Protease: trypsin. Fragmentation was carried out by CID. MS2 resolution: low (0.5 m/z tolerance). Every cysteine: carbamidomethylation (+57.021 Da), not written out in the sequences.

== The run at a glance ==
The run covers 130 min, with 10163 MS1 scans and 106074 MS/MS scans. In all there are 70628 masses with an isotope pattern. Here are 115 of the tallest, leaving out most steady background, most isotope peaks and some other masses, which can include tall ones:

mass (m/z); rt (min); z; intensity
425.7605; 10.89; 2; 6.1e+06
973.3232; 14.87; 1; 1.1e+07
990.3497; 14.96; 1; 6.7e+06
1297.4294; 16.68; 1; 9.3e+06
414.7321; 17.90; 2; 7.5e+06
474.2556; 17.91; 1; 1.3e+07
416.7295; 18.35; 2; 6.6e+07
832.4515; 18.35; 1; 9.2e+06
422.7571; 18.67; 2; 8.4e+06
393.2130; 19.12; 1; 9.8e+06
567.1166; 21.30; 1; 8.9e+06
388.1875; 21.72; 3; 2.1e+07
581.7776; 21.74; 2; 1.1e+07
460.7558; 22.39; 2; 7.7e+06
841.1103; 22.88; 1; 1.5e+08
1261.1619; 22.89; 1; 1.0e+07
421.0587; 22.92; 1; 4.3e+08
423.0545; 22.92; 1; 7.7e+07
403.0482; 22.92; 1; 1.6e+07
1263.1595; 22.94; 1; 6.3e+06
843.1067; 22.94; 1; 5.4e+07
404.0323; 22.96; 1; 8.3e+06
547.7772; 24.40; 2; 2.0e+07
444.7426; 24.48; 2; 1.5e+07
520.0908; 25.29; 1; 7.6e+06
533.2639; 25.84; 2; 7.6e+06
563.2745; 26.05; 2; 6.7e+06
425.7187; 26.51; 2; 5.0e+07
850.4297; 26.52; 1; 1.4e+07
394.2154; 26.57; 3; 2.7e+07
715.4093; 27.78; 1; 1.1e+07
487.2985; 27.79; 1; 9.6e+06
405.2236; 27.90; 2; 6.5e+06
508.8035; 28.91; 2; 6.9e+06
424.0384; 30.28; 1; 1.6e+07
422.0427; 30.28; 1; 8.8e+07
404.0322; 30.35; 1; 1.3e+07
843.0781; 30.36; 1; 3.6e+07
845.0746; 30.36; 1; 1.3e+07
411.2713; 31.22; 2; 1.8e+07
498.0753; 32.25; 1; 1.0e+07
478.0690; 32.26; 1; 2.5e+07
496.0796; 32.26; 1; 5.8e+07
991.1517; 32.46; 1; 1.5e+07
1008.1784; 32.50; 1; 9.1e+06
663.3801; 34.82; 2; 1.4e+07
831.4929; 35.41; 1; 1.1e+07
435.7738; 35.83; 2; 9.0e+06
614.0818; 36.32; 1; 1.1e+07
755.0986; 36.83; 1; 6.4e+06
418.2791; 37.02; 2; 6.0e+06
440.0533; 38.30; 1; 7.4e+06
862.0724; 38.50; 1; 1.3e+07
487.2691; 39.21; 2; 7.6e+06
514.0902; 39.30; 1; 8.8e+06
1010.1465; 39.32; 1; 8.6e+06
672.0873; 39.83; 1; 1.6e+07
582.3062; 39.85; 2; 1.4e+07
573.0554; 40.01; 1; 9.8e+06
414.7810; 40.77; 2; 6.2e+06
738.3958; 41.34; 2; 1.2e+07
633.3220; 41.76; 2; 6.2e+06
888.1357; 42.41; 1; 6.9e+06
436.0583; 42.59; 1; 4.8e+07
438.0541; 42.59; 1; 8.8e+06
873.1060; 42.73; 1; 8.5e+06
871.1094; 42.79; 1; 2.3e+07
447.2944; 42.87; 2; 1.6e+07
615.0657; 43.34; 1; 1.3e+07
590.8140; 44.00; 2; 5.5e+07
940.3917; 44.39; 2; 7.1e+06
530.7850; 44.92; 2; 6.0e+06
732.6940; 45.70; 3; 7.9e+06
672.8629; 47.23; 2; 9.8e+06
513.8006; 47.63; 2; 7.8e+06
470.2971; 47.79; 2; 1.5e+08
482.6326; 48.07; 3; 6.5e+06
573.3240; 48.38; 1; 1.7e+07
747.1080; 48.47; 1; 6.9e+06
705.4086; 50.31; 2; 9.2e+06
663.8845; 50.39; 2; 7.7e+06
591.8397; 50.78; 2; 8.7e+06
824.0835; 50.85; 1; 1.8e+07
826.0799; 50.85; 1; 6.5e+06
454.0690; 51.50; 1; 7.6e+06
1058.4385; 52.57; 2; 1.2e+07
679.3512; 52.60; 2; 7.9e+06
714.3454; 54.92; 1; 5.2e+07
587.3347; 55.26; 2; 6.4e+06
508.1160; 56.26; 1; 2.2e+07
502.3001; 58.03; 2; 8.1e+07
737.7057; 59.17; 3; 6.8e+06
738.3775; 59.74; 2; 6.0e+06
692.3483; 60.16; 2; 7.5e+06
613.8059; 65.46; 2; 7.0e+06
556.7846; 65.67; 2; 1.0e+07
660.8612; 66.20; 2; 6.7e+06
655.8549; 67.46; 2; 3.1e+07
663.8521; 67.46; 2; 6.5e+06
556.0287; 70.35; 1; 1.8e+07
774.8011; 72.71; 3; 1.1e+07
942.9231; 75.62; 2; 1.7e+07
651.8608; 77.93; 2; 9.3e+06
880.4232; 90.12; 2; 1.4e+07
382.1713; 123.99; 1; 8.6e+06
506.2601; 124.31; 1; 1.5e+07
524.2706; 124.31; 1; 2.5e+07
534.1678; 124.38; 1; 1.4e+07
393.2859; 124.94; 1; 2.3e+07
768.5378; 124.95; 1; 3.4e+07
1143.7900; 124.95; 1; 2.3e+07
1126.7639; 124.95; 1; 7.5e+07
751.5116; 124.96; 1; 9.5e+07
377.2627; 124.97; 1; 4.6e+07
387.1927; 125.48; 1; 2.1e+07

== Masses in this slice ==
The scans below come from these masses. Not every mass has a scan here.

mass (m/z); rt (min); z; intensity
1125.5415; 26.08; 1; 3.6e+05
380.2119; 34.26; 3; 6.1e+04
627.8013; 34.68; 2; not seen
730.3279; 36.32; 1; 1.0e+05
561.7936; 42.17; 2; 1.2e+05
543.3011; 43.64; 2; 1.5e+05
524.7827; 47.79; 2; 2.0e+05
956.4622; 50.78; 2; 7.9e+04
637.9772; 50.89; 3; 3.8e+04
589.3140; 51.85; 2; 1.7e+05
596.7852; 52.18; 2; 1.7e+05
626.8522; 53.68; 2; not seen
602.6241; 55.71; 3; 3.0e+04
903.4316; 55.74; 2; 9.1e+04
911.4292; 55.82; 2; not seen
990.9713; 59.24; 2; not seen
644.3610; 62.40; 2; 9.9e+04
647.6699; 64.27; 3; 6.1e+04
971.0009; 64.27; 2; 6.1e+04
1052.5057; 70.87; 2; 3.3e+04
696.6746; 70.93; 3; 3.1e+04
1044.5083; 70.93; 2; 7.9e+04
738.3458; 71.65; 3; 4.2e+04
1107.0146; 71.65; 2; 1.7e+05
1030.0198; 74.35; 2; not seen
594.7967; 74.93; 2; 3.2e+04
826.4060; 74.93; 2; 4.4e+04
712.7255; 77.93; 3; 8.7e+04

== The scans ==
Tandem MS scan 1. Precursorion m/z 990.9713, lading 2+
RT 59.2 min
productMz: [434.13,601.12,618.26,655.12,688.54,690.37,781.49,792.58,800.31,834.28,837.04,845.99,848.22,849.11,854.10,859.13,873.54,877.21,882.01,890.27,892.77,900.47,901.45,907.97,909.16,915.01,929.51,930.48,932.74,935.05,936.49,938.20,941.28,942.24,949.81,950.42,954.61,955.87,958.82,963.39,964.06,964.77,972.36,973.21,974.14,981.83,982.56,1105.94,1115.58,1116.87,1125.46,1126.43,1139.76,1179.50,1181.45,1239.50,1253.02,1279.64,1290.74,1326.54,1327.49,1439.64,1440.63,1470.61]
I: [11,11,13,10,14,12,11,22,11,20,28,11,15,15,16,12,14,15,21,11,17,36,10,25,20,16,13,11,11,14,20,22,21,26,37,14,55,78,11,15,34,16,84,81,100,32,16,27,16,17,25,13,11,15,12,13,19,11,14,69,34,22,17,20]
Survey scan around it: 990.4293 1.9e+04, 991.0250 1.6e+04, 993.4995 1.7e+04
What each peak is: 1326.54 -> y12 | 1327.49 -> y12 isotope | 981.83 -> precursor-18(2+) | 1125.46 -> y10 | 1439.64 -> y13 | 834.28 -> y8 | 1440.63 -> y13 isotope | 1239.50 -> y11 | 618.26 -> y6 | 1126.43 -> y10 isotope | 434.13 -> y4
Candidate: VNSQLISNMCTDALSAEK (prob. 0.90)

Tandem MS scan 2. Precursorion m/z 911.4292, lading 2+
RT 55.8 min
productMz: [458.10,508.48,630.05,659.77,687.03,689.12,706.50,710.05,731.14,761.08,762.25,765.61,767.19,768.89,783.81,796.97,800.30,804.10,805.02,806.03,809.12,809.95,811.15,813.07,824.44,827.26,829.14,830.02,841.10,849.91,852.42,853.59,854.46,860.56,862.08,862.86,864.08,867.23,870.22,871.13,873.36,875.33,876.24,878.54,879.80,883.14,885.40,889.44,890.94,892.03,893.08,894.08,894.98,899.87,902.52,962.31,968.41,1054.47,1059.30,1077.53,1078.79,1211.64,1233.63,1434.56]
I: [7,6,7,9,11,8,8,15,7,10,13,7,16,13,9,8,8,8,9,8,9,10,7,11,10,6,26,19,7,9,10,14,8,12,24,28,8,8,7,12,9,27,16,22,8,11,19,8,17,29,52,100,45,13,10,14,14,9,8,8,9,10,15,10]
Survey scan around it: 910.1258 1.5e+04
What each peak is: 875.33 -> y7 | 876.24 -> y7 isotope | 1233.63 -> y11 | 962.31 -> y8 | 762.25 -> y6 | 902.52 -> precursor-18(2+) | 1077.53 -> y9 | 1059.30 -> y9-18
Candidate: M[Oxidation]IQAEGVDSLSEEELR (prob. 0.90)

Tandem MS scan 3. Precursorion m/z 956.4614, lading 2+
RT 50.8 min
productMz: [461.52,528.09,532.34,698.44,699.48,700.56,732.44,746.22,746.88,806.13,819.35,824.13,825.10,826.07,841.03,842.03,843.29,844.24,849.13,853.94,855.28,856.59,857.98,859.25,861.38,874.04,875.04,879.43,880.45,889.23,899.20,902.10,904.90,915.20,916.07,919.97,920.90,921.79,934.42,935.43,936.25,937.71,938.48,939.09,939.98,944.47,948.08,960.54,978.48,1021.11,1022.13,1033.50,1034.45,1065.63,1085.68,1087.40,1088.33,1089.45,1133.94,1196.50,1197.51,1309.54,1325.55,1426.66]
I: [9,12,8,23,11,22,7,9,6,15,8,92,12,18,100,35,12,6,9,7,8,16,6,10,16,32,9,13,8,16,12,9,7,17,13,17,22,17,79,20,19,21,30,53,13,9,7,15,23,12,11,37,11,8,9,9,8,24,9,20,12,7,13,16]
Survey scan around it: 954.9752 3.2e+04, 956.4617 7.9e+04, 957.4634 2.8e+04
What each peak is: 934.42 -> y9 | 1033.50 -> y10 | 978.48 -> b9 | 935.43 -> y9 isotope | 1196.50 -> y11 | 861.38 -> b8-18 | 1426.66 -> y13 | 960.54 -> b9-18 | 806.13 -> y15(2+) | 1325.55 -> y12 | 879.43 -> b8 | 1197.51 -> y11 isotope | 1034.45 -> y10 isotope | 819.35 -> y8 | 532.34 -> y5 | 880.45 -> b8 isotope | 732.44 -> y7 | 1309.54 -> b12
Candidate: TAEALTEYVN[Deamidated]SEAATNVK (prob. 0.99)

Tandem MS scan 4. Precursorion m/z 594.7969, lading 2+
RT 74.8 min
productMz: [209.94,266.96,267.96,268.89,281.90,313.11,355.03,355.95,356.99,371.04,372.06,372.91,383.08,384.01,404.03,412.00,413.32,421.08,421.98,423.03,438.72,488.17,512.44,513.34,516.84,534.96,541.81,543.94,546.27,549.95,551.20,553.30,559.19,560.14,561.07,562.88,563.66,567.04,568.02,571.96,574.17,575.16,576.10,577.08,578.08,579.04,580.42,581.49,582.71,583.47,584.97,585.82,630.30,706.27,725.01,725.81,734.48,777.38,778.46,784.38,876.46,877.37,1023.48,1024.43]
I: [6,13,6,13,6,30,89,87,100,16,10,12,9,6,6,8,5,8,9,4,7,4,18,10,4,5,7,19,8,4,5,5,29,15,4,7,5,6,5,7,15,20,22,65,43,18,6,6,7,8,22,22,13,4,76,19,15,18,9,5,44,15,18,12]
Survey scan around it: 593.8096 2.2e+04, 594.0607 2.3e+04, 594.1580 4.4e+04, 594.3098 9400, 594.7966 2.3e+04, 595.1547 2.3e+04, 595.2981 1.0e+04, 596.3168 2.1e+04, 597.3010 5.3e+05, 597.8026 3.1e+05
What each peak is: 876.46 -> b8 | 313.11 -> y2 | 559.19 -> y4 | 512.44 -> b9(2+) | 777.38 -> y6 or b7 | 1023.48 -> b9 | 877.37 -> b8 isotope | 630.30 -> b6 | 1024.43 -> b9 isotope | 706.27 -> y5
Candidate: RAPSAFFVFM[Oxidation] (prob. 0.70) / none of these (prob. 0.30)

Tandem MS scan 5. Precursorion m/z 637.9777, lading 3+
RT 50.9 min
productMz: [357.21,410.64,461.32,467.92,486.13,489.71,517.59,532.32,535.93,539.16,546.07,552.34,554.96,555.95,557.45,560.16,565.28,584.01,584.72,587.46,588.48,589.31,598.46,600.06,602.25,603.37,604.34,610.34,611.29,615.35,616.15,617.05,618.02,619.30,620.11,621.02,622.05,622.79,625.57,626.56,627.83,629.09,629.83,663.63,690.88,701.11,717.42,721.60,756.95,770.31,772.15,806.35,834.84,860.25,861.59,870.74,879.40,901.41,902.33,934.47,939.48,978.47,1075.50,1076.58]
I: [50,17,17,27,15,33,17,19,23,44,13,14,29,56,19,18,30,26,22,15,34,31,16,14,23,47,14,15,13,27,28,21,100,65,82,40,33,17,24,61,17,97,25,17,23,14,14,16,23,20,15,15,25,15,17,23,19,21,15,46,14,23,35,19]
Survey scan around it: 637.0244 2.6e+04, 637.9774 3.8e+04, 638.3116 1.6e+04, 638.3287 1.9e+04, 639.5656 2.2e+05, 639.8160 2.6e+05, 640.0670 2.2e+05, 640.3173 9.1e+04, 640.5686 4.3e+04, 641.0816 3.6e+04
The same neutral mass as scan 3, in a different charge state and at about the same time. The peaks in common include that scan's b8, b9, y5 and y9.
What each peak is: 603.37 -> y6 | 934.47 -> y9 | 489.71 -> b9(2+) | 467.92 -> y9(2+) | 870.74 -> y16(2+) | 978.47 -> b9 | 690.88 -> b13(2+) | 770.31 -> y14(2+) | 532.32 -> y5 | 879.40 -> b8 | 517.59 -> y10(2+) | 461.32 -> y4 | 663.63 -> y12(2+) | 587.46 -> b6 | 486.13 -> b5 | 604.34 -> y6 isotope
Candidate: TAEALTEYVN[Deamidated]SEAATNVK (prob. 0.90)

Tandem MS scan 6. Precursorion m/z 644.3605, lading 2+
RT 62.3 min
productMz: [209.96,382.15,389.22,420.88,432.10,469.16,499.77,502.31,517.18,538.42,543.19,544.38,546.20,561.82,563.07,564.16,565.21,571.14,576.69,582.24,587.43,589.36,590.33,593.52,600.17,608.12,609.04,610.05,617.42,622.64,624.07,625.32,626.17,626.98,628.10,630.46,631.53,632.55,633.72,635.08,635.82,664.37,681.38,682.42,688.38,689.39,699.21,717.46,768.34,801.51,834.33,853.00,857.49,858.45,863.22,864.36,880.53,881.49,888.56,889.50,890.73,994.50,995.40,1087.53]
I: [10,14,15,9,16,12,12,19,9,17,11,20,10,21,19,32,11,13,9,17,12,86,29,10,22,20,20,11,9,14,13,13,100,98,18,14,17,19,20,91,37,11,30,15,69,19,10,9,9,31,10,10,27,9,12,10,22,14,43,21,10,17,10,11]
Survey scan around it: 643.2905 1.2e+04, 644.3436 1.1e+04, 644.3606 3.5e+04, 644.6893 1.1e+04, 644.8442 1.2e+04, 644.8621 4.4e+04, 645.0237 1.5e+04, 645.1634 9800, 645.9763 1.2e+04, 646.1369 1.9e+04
What each peak is: 635.08 -> precursor-18(2+) | 589.36 -> y5 | 688.38 -> y6 | 888.56 -> y8 | 801.51 -> y7 | 681.38 -> b7-18 | 590.33 -> y5 isotope | 889.50 -> y8 isotope | 544.38 -> y10(2+) | 502.31 -> y4 | 689.39 -> y6 isotope | 994.50 -> b10-18 | 582.24 -> b6-18 | 389.22 -> y3 | 682.42 -> b7-18 isotope | 382.15 -> b4-18 | 469.16 -> b5-18 | 1087.53 -> y10 | 995.40 -> b10-18 isotope | 768.34 -> b8-18
Candidate: EAAQSLVSLIEK (prob. 0.99)

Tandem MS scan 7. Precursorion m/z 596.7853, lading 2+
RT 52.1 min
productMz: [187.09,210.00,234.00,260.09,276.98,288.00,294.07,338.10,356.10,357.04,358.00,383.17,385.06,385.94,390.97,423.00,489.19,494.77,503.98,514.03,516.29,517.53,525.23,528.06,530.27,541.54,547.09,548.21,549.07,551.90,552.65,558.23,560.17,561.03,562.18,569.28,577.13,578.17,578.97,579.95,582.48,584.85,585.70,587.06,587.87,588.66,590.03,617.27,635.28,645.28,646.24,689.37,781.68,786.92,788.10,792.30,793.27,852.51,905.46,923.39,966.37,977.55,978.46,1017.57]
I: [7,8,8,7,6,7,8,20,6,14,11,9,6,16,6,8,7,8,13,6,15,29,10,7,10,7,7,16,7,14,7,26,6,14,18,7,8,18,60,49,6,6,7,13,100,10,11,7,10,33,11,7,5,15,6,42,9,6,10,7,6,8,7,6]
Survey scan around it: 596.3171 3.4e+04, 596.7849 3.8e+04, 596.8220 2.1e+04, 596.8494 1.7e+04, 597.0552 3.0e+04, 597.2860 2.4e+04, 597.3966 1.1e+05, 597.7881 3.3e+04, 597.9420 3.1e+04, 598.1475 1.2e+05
What each peak is: 587.87 -> precursor-18(2+) | 792.30 -> y6 | 645.28 -> y5 | 558.23 -> y4 | 338.10 -> y2 | 548.21 -> b5 | 503.98 -> y8(2+) | 646.24 -> y5 isotope | 905.46 -> y7 | 530.27 -> b5-18 | 635.28 -> b6 | 793.27 -> y6 isotope | 383.17 -> b4-18 | 187.09 -> b2 | 617.27 -> b6-18 | 288.00 -> b3 | 549.07 -> b5 isotope | 260.09 -> a3
Candidate: GETLFSGYYR (prob. 0.99)

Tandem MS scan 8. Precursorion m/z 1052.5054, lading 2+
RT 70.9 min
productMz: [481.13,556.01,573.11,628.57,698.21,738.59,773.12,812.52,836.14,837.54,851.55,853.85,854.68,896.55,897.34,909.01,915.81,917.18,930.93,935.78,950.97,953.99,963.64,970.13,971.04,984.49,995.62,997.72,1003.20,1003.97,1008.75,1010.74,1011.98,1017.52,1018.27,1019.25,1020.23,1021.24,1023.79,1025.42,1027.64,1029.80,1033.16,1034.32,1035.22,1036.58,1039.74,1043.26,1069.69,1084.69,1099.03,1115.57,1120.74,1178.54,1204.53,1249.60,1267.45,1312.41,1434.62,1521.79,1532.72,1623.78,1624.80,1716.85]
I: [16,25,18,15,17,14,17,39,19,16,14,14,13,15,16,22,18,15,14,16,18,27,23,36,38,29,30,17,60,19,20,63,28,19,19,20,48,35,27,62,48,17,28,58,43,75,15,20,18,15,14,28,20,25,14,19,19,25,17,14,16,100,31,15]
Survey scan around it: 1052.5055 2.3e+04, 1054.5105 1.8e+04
What each peak is: 1623.78 -> y15 | 1036.58 -> b9-18 | 812.52 -> y15(2+) | 1624.80 -> y15 isotope | 1178.54 -> y11 | 963.64 -> y9 | 1249.60 -> y12 | 481.13 -> b4 | 837.54 -> b7-18 | 1716.85 -> b15
Candidate: LGYM[Oxidation]PYNAQSEEFGIAGLK (prob. 0.90)

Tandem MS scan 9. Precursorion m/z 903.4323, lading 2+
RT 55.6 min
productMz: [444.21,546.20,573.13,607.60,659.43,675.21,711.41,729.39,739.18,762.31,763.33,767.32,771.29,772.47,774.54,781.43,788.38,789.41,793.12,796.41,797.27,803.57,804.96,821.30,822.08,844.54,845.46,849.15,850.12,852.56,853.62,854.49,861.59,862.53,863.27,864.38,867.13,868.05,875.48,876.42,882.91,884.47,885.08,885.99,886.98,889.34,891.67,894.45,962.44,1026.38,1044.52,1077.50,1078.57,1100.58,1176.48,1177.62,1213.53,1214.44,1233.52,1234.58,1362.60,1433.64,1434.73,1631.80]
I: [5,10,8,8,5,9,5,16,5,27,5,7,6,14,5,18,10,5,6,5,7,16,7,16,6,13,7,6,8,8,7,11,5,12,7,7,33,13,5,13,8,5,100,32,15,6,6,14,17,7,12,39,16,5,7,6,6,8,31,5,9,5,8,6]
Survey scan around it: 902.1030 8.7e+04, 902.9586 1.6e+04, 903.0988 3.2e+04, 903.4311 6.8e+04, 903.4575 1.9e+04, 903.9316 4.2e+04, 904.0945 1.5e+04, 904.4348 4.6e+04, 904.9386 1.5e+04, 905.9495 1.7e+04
Relative to scan 2, the neutral mass is about 15.99 Da lighter. Shared peaks include that scan's y6, y7, y8, y9 and y11.
What each peak is: 1077.50 -> y9 | 1233.52 -> y11 | 762.31 -> y6 | 781.43 -> y14(2+) | 962.44 -> y8 | 1078.57 -> y9 isotope | 729.39 -> b7 | 894.45 -> precursor-18(2+) | 772.47 -> y14-18(2+) | 844.54 -> b8 | 1044.52 -> b10 | 546.20 -> y4 | 675.21 -> y5 | 1362.60 -> y12 | 573.13 -> b5 | 845.46 -> b8 isotope | 1026.38 -> b10-18 | 1176.48 -> y10 | 1177.62 -> y10 isotope | 1631.80 -> b15 | 444.21 -> b4 | 711.41 -> b7-18 | 1234.58 -> y11 isotope | 875.48 -> y7 | 1433.64 -> y13 | 763.33 -> y6 isotope
Candidate: MIQAEGVDSLSEEELR (prob. 0.99)

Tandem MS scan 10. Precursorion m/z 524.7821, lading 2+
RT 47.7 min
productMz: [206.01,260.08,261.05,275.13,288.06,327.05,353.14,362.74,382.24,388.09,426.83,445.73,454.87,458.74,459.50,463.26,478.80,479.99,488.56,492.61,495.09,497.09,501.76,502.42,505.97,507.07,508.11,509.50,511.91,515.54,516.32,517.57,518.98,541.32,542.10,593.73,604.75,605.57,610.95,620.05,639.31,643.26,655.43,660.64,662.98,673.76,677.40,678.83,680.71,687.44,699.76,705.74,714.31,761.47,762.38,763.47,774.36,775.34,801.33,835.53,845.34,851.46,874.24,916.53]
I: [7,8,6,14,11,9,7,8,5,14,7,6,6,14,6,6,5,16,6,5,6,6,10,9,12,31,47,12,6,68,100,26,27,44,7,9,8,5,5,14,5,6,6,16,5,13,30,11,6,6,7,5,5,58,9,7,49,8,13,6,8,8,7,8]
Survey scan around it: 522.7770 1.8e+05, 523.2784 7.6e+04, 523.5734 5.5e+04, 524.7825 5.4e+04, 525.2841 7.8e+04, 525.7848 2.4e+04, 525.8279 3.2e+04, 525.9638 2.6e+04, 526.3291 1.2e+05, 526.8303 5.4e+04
What each peak is: 515.54 -> precursor-18(2+) | 761.47 -> y7 | 508.11 -> b4 | 541.32 -> y5 | 288.06 -> b2 or y2 | 327.05 -> b3-18 or y3-18 | 762.38 -> y7 isotope | 260.08 -> a2 | 845.34 -> y8-17 | 687.44 -> y6-17
Candidate: WTGYPVGIR (prob. 0.98)

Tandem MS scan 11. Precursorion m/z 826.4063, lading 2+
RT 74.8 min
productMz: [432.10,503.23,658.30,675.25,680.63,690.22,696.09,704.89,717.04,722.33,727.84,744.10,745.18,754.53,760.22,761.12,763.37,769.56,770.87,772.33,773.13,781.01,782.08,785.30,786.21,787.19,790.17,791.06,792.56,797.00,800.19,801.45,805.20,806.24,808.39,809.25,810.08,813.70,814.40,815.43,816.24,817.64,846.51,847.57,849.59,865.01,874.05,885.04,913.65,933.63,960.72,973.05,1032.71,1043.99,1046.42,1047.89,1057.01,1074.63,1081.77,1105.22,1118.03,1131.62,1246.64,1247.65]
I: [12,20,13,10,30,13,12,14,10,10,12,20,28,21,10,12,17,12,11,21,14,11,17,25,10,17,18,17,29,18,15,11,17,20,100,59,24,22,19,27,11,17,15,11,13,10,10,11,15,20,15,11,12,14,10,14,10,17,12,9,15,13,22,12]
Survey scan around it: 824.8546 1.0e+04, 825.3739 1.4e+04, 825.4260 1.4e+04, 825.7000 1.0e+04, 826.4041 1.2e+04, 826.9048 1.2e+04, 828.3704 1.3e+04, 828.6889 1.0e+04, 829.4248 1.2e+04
What each peak is: 745.18 -> y7 | 1246.64 -> y12 | 503.23 -> y5 | 806.24 -> b7 | 817.64 -> precursor-18(2+) | 1074.63 -> y10 | 846.51 -> y8 | 432.10 -> y4 | 1247.65 -> y12 isotope | 675.25 -> b6-18
Candidate: EYIGDDITEIADAVK (prob. 0.99)

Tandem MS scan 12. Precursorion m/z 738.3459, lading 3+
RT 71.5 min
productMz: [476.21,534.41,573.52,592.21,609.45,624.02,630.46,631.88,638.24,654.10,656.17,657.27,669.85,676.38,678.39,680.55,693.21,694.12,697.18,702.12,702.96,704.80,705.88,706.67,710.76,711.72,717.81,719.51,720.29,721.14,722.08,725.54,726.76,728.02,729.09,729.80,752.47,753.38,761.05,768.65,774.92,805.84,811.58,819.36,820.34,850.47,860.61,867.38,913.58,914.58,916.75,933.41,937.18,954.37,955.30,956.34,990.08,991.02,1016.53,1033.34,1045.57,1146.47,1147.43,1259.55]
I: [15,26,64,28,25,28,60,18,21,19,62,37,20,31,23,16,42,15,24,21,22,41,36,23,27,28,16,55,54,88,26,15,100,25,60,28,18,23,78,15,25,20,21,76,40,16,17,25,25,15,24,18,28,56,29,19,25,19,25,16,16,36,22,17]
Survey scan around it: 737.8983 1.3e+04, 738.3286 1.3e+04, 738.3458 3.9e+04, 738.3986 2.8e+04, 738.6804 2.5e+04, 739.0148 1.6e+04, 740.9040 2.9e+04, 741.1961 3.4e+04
What each peak is: 761.05 -> y14(2+) | 573.52 -> b10(2+) | 630.46 -> b11(2+) | 954.37 -> y9 | 693.21 -> b6 | 1146.47 -> b10 | 955.30 -> y9 isotope | 592.21 -> b5 | 534.41 -> y10(2+) | 867.38 -> y8 | 753.38 -> y7 | 1147.43 -> b10 isotope | 811.58 -> y15(2+) | 1259.55 -> b11 | 1033.34 -> b9 | 694.12 -> b6 isotope
Candidate: ISEFDTPENLLSNEDGAFSK (prob. 0.90)

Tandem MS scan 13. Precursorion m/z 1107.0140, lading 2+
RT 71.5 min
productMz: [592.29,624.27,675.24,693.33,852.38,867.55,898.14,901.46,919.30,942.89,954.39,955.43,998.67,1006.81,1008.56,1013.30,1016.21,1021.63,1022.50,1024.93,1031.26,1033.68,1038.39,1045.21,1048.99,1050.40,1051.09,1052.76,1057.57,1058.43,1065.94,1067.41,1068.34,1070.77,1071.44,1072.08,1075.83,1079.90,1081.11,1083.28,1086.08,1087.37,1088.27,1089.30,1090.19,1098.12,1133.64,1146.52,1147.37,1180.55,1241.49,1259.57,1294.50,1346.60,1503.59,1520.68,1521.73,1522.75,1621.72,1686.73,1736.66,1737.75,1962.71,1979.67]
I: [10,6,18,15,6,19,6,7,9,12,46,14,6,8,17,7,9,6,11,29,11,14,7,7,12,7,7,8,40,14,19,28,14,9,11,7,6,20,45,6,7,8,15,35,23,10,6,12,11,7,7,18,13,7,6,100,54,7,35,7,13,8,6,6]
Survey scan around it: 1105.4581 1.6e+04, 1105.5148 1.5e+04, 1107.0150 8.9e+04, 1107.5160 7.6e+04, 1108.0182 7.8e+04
Same neutral mass as scan 12, at another charge and at about the same time. The peaks in common include that scan's b5, b6, b9, b10, b11, y8 and y9.
What each peak is: 1520.68 -> y14 | 1521.73 -> y14 isotope | 954.39 -> y9 | 1621.72 -> y15 | 1067.41 -> y10 | 867.55 -> y8 | 1259.57 -> b11 | 675.24 -> b6-18 | 693.33 -> b6 | 955.43 -> y9 isotope | 1033.68 -> b9 | 1068.34 -> y10 isotope | 1294.50 -> y12 | 1736.66 -> y16 | 1146.52 -> b10 | 942.89 -> y17(2+) | 1147.37 -> b10 isotope | 592.29 -> b5 | 1098.12 -> precursor-18(2+) | 919.30 -> b8 | 1016.21 -> b9-17 | 1006.81 -> y18(2+) | 1737.75 -> y16 isotope | 1180.55 -> y11 | 1686.73 -> b15-18 | 1241.49 -> b11-18 | 1346.60 -> b12 | 901.46 -> b8-18 | 1962.71 -> b18-17 | 1503.59 -> y14-17 | 624.27 -> y6 | 1979.67 -> b18
Candidate: ISEFDTPENLLSNEDGAFSK (prob. 0.99)

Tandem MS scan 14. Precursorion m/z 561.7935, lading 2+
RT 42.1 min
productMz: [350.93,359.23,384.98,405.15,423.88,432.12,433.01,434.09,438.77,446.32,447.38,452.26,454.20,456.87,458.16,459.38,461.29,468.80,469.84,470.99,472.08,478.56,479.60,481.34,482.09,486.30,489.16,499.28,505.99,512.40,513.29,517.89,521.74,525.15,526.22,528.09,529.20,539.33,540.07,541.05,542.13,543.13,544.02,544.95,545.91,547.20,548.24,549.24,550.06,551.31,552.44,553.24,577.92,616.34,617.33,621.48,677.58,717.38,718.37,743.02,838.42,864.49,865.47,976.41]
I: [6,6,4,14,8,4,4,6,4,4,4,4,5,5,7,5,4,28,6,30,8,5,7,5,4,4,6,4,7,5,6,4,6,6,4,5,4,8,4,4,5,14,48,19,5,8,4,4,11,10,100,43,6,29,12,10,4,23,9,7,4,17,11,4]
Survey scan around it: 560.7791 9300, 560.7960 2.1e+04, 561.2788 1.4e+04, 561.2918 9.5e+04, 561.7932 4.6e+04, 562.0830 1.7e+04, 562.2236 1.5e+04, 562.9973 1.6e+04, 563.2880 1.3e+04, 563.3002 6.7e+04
What each peak is: 552.44 -> precursor-18(2+) | 616.34 -> y6 | 717.38 -> y7 | 864.49 -> y8 | 405.15 -> b3 | 617.33 -> y6 isotope | 865.47 -> y8 isotope | 718.37 -> y7 isotope | 423.88 -> y8-18(2+) | 359.23 -> y3
Candidate: CPFTGTVAIR selected as M+1 (prob. 0.99)

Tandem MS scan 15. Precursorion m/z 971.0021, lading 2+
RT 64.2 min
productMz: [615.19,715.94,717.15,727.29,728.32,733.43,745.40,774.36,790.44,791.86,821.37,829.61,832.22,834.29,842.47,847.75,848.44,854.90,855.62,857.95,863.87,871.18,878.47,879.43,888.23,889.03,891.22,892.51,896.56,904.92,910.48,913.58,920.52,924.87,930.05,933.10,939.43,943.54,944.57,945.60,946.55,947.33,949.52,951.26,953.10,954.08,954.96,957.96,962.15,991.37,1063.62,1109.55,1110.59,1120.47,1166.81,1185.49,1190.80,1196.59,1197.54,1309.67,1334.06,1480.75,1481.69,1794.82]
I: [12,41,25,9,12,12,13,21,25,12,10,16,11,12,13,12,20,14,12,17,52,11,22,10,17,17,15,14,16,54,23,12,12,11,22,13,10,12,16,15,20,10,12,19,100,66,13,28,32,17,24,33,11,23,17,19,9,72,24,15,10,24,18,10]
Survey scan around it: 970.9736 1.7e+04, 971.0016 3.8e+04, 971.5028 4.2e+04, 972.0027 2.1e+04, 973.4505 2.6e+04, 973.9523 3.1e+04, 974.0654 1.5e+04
What each peak is: 1196.59 -> y10 | 863.87 -> y15(2+) | 1109.55 -> y9 | 962.15 -> precursor-18(2+) | 790.44 -> y14(2+) | 1480.75 -> y13 | 1197.54 -> y10 isotope | 946.55 -> y8 | 1481.69 -> y13 isotope | 1309.67 -> y11 | 745.40 -> b7 | 920.52 -> y16(2+) | 728.32 -> b7-17 | 733.43 -> y6 | 1110.59 -> y9 isotope | 1794.82 -> b16
Candidate: TLFVGNLSYNVETEQVK (prob. 0.99)

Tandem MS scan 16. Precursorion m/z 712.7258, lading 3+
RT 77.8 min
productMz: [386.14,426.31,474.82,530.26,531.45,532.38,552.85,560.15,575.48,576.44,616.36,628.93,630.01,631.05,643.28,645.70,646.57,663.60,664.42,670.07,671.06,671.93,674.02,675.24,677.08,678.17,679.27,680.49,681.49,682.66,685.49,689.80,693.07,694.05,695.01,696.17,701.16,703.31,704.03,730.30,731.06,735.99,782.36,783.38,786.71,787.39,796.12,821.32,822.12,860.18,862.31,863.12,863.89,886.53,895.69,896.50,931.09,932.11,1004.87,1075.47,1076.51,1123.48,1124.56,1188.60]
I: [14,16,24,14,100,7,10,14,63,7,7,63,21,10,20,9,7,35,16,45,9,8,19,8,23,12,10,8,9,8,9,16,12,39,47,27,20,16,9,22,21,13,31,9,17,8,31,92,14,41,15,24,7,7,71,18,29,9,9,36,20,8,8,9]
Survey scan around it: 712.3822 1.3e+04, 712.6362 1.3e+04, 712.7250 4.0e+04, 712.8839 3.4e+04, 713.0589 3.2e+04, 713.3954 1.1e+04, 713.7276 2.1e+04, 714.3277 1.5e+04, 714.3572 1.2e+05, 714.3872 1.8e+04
What each peak is: 531.45 -> y9(2+) or y14(3+) | 895.69 -> y16(2+) | 670.07 -> y18(3+) | 860.18 -> y15(2+) | 694.05 -> y19(3+) | 1075.47 -> b11 | 796.12 -> y14(2+) | 931.09 -> y17(2+) | 474.82 -> y8(2+) | 730.30 -> y13(2+) | 1076.51 -> b11 isotope | 643.28 -> b13(2+) | 674.02 -> y12(2+) | 426.31 -> y7(2+) | 560.15 -> y10(2+) | 1188.60 -> b12 | 1004.87 -> y18(2+) | 886.53 -> y16-18(2+) | 616.36 -> y11(2+)
Candidate: GAFAAQMIDLGLPHIVQNLK (prob. 0.99)

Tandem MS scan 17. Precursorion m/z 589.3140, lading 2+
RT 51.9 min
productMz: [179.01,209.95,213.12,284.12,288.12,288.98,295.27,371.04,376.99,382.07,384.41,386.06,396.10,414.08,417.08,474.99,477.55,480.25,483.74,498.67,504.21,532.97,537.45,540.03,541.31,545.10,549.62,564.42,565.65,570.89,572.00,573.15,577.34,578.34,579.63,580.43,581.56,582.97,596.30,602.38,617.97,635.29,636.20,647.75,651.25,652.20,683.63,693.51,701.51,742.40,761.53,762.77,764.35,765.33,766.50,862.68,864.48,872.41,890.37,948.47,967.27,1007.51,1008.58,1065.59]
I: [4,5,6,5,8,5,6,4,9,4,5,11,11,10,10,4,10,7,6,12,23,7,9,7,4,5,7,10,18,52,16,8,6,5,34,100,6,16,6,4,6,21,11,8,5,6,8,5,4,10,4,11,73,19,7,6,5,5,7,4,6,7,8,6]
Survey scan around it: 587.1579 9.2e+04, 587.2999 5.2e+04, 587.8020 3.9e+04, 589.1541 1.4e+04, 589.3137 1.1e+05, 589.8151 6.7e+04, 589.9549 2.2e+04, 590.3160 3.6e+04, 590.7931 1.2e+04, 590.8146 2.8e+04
What each peak is: 580.43 -> precursor-18(2+) | 764.35 -> y6 | 504.21 -> y9(2+) | 635.29 -> y5 | 765.33 -> y6 isotope | 396.10 -> b5-18 | 636.20 -> y5 isotope | 417.08 -> y3 | 564.42 -> y4 | 414.08 -> b5 | 288.12 -> y2 | 890.37 -> b9 | 1007.51 -> y9 | 596.30 -> b7-18 | 872.41 -> b9-18
Candidate: IGSGVEAFEIR (prob. 0.99)

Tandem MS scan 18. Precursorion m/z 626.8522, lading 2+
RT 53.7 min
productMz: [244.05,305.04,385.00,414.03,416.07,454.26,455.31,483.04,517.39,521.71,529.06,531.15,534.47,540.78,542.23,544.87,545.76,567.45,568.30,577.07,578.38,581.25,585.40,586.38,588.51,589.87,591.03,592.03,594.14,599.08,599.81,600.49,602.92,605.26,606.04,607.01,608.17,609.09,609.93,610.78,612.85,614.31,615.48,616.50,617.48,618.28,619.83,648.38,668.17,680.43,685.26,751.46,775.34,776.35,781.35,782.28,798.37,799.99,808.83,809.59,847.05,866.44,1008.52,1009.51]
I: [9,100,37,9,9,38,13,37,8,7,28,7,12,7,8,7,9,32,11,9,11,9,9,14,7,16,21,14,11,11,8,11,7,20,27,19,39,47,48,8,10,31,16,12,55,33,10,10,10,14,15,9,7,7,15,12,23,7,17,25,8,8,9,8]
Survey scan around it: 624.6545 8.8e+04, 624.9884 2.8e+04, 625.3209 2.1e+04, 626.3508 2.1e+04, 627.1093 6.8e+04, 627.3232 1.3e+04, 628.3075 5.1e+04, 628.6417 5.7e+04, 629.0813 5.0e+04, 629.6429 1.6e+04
What each peak is: 617.48 -> precursor-18(2+) | 454.26 -> y4 | 567.45 -> y5 | 798.37 -> b8 | 591.03 -> y11(2+) | 685.26 -> b7 | 781.35 -> b8-17 | 680.43 -> y6 | 455.31 -> y4 isotope | 568.30 -> y5 isotope | 668.17 -> b7-17 | 1008.52 -> b10 | 751.46 -> y7 | 244.05 -> y2 | 866.44 -> y8
Candidate: ANAEDAILPLPK selected as M+1 (prob. 0.99)

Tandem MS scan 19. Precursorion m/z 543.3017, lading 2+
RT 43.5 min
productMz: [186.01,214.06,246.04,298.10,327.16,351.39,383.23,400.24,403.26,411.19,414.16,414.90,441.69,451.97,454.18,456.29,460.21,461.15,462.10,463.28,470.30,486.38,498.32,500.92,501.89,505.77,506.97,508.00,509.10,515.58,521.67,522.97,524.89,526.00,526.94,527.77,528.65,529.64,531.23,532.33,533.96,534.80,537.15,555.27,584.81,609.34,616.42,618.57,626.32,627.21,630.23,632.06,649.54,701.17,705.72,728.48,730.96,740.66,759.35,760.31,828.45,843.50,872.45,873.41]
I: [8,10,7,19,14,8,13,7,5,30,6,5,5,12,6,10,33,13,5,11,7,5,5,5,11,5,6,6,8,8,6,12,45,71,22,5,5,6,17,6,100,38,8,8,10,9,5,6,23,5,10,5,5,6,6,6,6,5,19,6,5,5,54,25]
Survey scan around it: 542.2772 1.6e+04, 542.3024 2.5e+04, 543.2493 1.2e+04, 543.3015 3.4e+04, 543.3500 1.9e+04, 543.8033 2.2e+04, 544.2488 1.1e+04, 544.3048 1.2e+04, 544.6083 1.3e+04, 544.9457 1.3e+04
What each peak is: 533.96 -> precursor-18(2+) | 872.45 -> y8 | 460.21 -> y4 | 873.41 -> y8 isotope | 626.32 -> b6 | 759.35 -> y7 | 531.23 -> y5 | 327.16 -> b3 | 461.15 -> y4 isotope | 456.29 -> b4 | 630.23 -> y6 | 214.06 -> b2 | 609.34 -> b6-17 | 555.27 -> b5 | 186.01 -> a2 | 760.31 -> y7 isotope | 532.33 -> y5 isotope | 627.21 -> b6 isotope | 403.26 -> y3
Candidate: NVLEVAGEVR (prob. 0.99)

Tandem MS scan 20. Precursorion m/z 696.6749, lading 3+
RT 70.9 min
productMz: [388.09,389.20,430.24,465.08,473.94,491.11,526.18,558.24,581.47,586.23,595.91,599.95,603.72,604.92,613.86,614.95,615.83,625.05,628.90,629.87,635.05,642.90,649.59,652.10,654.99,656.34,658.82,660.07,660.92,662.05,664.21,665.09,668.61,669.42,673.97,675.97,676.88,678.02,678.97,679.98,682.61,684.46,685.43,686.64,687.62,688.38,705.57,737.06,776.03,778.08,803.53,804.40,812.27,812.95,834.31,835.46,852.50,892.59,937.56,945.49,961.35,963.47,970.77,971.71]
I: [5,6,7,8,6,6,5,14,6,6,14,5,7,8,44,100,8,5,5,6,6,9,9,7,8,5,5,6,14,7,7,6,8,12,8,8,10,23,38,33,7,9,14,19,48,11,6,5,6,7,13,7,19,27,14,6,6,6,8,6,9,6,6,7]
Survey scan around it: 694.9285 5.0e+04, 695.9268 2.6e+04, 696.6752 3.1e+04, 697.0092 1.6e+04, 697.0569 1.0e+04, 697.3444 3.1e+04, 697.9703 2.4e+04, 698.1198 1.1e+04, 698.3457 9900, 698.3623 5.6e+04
Relative to scan 8, the neutral mass is about 15.99 Da lighter. Recurring here: scan 8's y9 and y15(2+). Moved by the same mass: scan 8's b4 to 465.08.
What each peak is: 812.27 -> y15(2+) | 558.24 -> y6 | 834.31 -> y8 | 803.53 -> y15-18(2+) | 465.08 -> b4 | 963.47 -> y9 | 835.46 -> y8 isotope | 705.57 -> y7
Candidate: LGYMPYNAQSEEFGIAGLK (prob. 0.90)

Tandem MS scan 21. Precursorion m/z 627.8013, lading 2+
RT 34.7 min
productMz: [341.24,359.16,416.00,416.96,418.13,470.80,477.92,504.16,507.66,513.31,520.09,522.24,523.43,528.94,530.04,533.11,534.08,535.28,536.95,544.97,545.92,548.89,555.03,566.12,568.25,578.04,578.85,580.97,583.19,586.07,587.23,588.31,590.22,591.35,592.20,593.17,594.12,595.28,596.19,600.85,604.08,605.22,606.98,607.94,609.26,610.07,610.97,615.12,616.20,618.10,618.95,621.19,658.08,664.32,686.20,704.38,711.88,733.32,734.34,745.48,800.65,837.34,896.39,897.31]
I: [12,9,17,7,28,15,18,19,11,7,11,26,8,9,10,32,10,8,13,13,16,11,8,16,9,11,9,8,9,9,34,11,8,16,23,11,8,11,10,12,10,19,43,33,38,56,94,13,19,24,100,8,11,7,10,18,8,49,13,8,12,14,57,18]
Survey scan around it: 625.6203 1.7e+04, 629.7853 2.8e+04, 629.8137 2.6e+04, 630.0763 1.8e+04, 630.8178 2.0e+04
What each peak is: 618.95 -> precursor-18(2+) | 896.39 -> y8 | 733.32 -> y7 | 533.11 -> y5 | 418.13 -> y4 | 522.24 -> b5 | 605.22 -> b6-18 | 504.16 -> b5-18 | 897.31 -> y8 isotope | 704.38 -> b7-18 | 837.34 -> b8 | 734.34 -> y7 isotope | 341.24 -> b4-18 | 548.89 -> y10(2+) | 534.08 -> y5 isotope | 359.16 -> b4 | 523.43 -> b5 isotope
Candidate: SASLYTVDGGER (prob. 0.85) / none of these (prob. 0.15)

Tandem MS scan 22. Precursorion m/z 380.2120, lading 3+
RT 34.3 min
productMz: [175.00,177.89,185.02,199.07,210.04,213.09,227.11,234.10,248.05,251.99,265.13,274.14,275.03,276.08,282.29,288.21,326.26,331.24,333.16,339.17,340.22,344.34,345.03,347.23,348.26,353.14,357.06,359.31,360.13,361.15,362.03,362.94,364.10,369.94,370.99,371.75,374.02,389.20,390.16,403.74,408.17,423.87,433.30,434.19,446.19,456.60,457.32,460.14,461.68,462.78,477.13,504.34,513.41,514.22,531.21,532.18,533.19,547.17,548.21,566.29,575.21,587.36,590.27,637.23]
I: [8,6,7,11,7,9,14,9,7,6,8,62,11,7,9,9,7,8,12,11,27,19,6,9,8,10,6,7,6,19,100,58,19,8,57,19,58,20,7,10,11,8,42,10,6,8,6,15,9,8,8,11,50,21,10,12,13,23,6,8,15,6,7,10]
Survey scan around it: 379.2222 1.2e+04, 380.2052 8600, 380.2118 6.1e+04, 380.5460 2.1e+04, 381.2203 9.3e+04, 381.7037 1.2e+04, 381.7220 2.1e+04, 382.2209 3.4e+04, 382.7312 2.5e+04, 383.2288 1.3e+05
What each peak is: 274.14 -> y2 | 513.41 -> y9(2+) | 433.30 -> b8(2+) | 340.22 -> b6(2+) | 389.20 -> y3 | 460.14 -> y4 | 575.21 -> y5 | 227.11 -> b2 | 288.21 -> y5(2+) | 456.60 -> y8(2+) | 175.00 -> y1 | 390.16 -> y3 isotope
Candidate: ILHISDADVR (prob. 0.99)

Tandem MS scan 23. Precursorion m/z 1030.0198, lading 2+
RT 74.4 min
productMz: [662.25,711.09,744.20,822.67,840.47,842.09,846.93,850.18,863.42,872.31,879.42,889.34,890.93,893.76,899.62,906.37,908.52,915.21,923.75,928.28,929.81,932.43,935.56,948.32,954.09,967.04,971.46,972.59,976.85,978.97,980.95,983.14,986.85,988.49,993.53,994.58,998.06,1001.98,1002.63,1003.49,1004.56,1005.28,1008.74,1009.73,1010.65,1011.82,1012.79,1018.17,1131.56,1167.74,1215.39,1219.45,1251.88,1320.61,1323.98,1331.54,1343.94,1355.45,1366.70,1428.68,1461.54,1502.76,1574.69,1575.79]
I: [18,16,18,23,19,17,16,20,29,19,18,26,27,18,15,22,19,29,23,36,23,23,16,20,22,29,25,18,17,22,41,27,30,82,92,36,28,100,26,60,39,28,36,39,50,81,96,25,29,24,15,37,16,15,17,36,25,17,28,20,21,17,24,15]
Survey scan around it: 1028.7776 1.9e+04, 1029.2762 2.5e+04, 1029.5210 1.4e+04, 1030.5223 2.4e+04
What each peak is: 1003.49 -> y9 | 1004.56 -> y9 isotope | 1331.54 -> y12 | 1131.56 -> y10 | 1428.68 -> b13 | 872.31 -> y8 | 840.47 -> b8 | 744.20 -> y7 | 879.42 -> y16(2+)
Candidate: WGGALLELSQMQNGPESLK selected as M+1 (prob. 0.75) / none of these (prob. 0.25)

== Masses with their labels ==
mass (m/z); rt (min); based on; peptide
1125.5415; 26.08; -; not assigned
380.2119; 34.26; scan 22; ILHISDADVR
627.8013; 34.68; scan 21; SASLYTVDGGER
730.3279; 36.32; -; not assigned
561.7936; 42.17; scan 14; CPFTGTVAIR selected as M+1
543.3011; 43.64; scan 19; NVLEVAGEVR
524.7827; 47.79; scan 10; WTGYPVGIR
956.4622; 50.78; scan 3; TAEALTEYVN[Deamidated]SEAATNVK
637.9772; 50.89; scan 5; TAEALTEYVN[Deamidated]SEAATNVK
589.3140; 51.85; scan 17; IGSGVEAFEIR
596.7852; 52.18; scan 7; GETLFSGYYR
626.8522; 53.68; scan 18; ANAEDAILPLPK selected as M+1
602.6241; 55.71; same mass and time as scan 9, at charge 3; MIQAEGVDSLSEEELR
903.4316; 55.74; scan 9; MIQAEGVDSLSEEELR
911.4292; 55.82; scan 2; M[Oxidation]IQAEGVDSLSEEELR
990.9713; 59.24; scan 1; VNSQLISNMCTDALSAEK
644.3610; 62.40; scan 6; EAAQSLVSLIEK
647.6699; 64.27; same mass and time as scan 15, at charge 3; TLFVGNLSYNVETEQVK
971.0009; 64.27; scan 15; TLFVGNLSYNVETEQVK
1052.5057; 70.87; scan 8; LGYM[Oxidation]PYNAQSEEFGIAGLK
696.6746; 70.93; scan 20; LGYMPYNAQSEEFGIAGLK
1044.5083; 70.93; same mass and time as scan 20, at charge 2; LGYMPYNAQSEEFGIAGLK
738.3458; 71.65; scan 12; ISEFDTPENLLSNEDGAFSK
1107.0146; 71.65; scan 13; ISEFDTPENLLSNEDGAFSK
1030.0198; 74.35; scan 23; WGGALLELSQMQNGPESLK selected as M+1 (uncertain)
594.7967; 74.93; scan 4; RAPSAFFVFM[Oxidation] (uncertain)
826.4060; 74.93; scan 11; EYIGDDITEIADAVK
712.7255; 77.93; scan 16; GAFAAQMIDLGLPHIVQNLK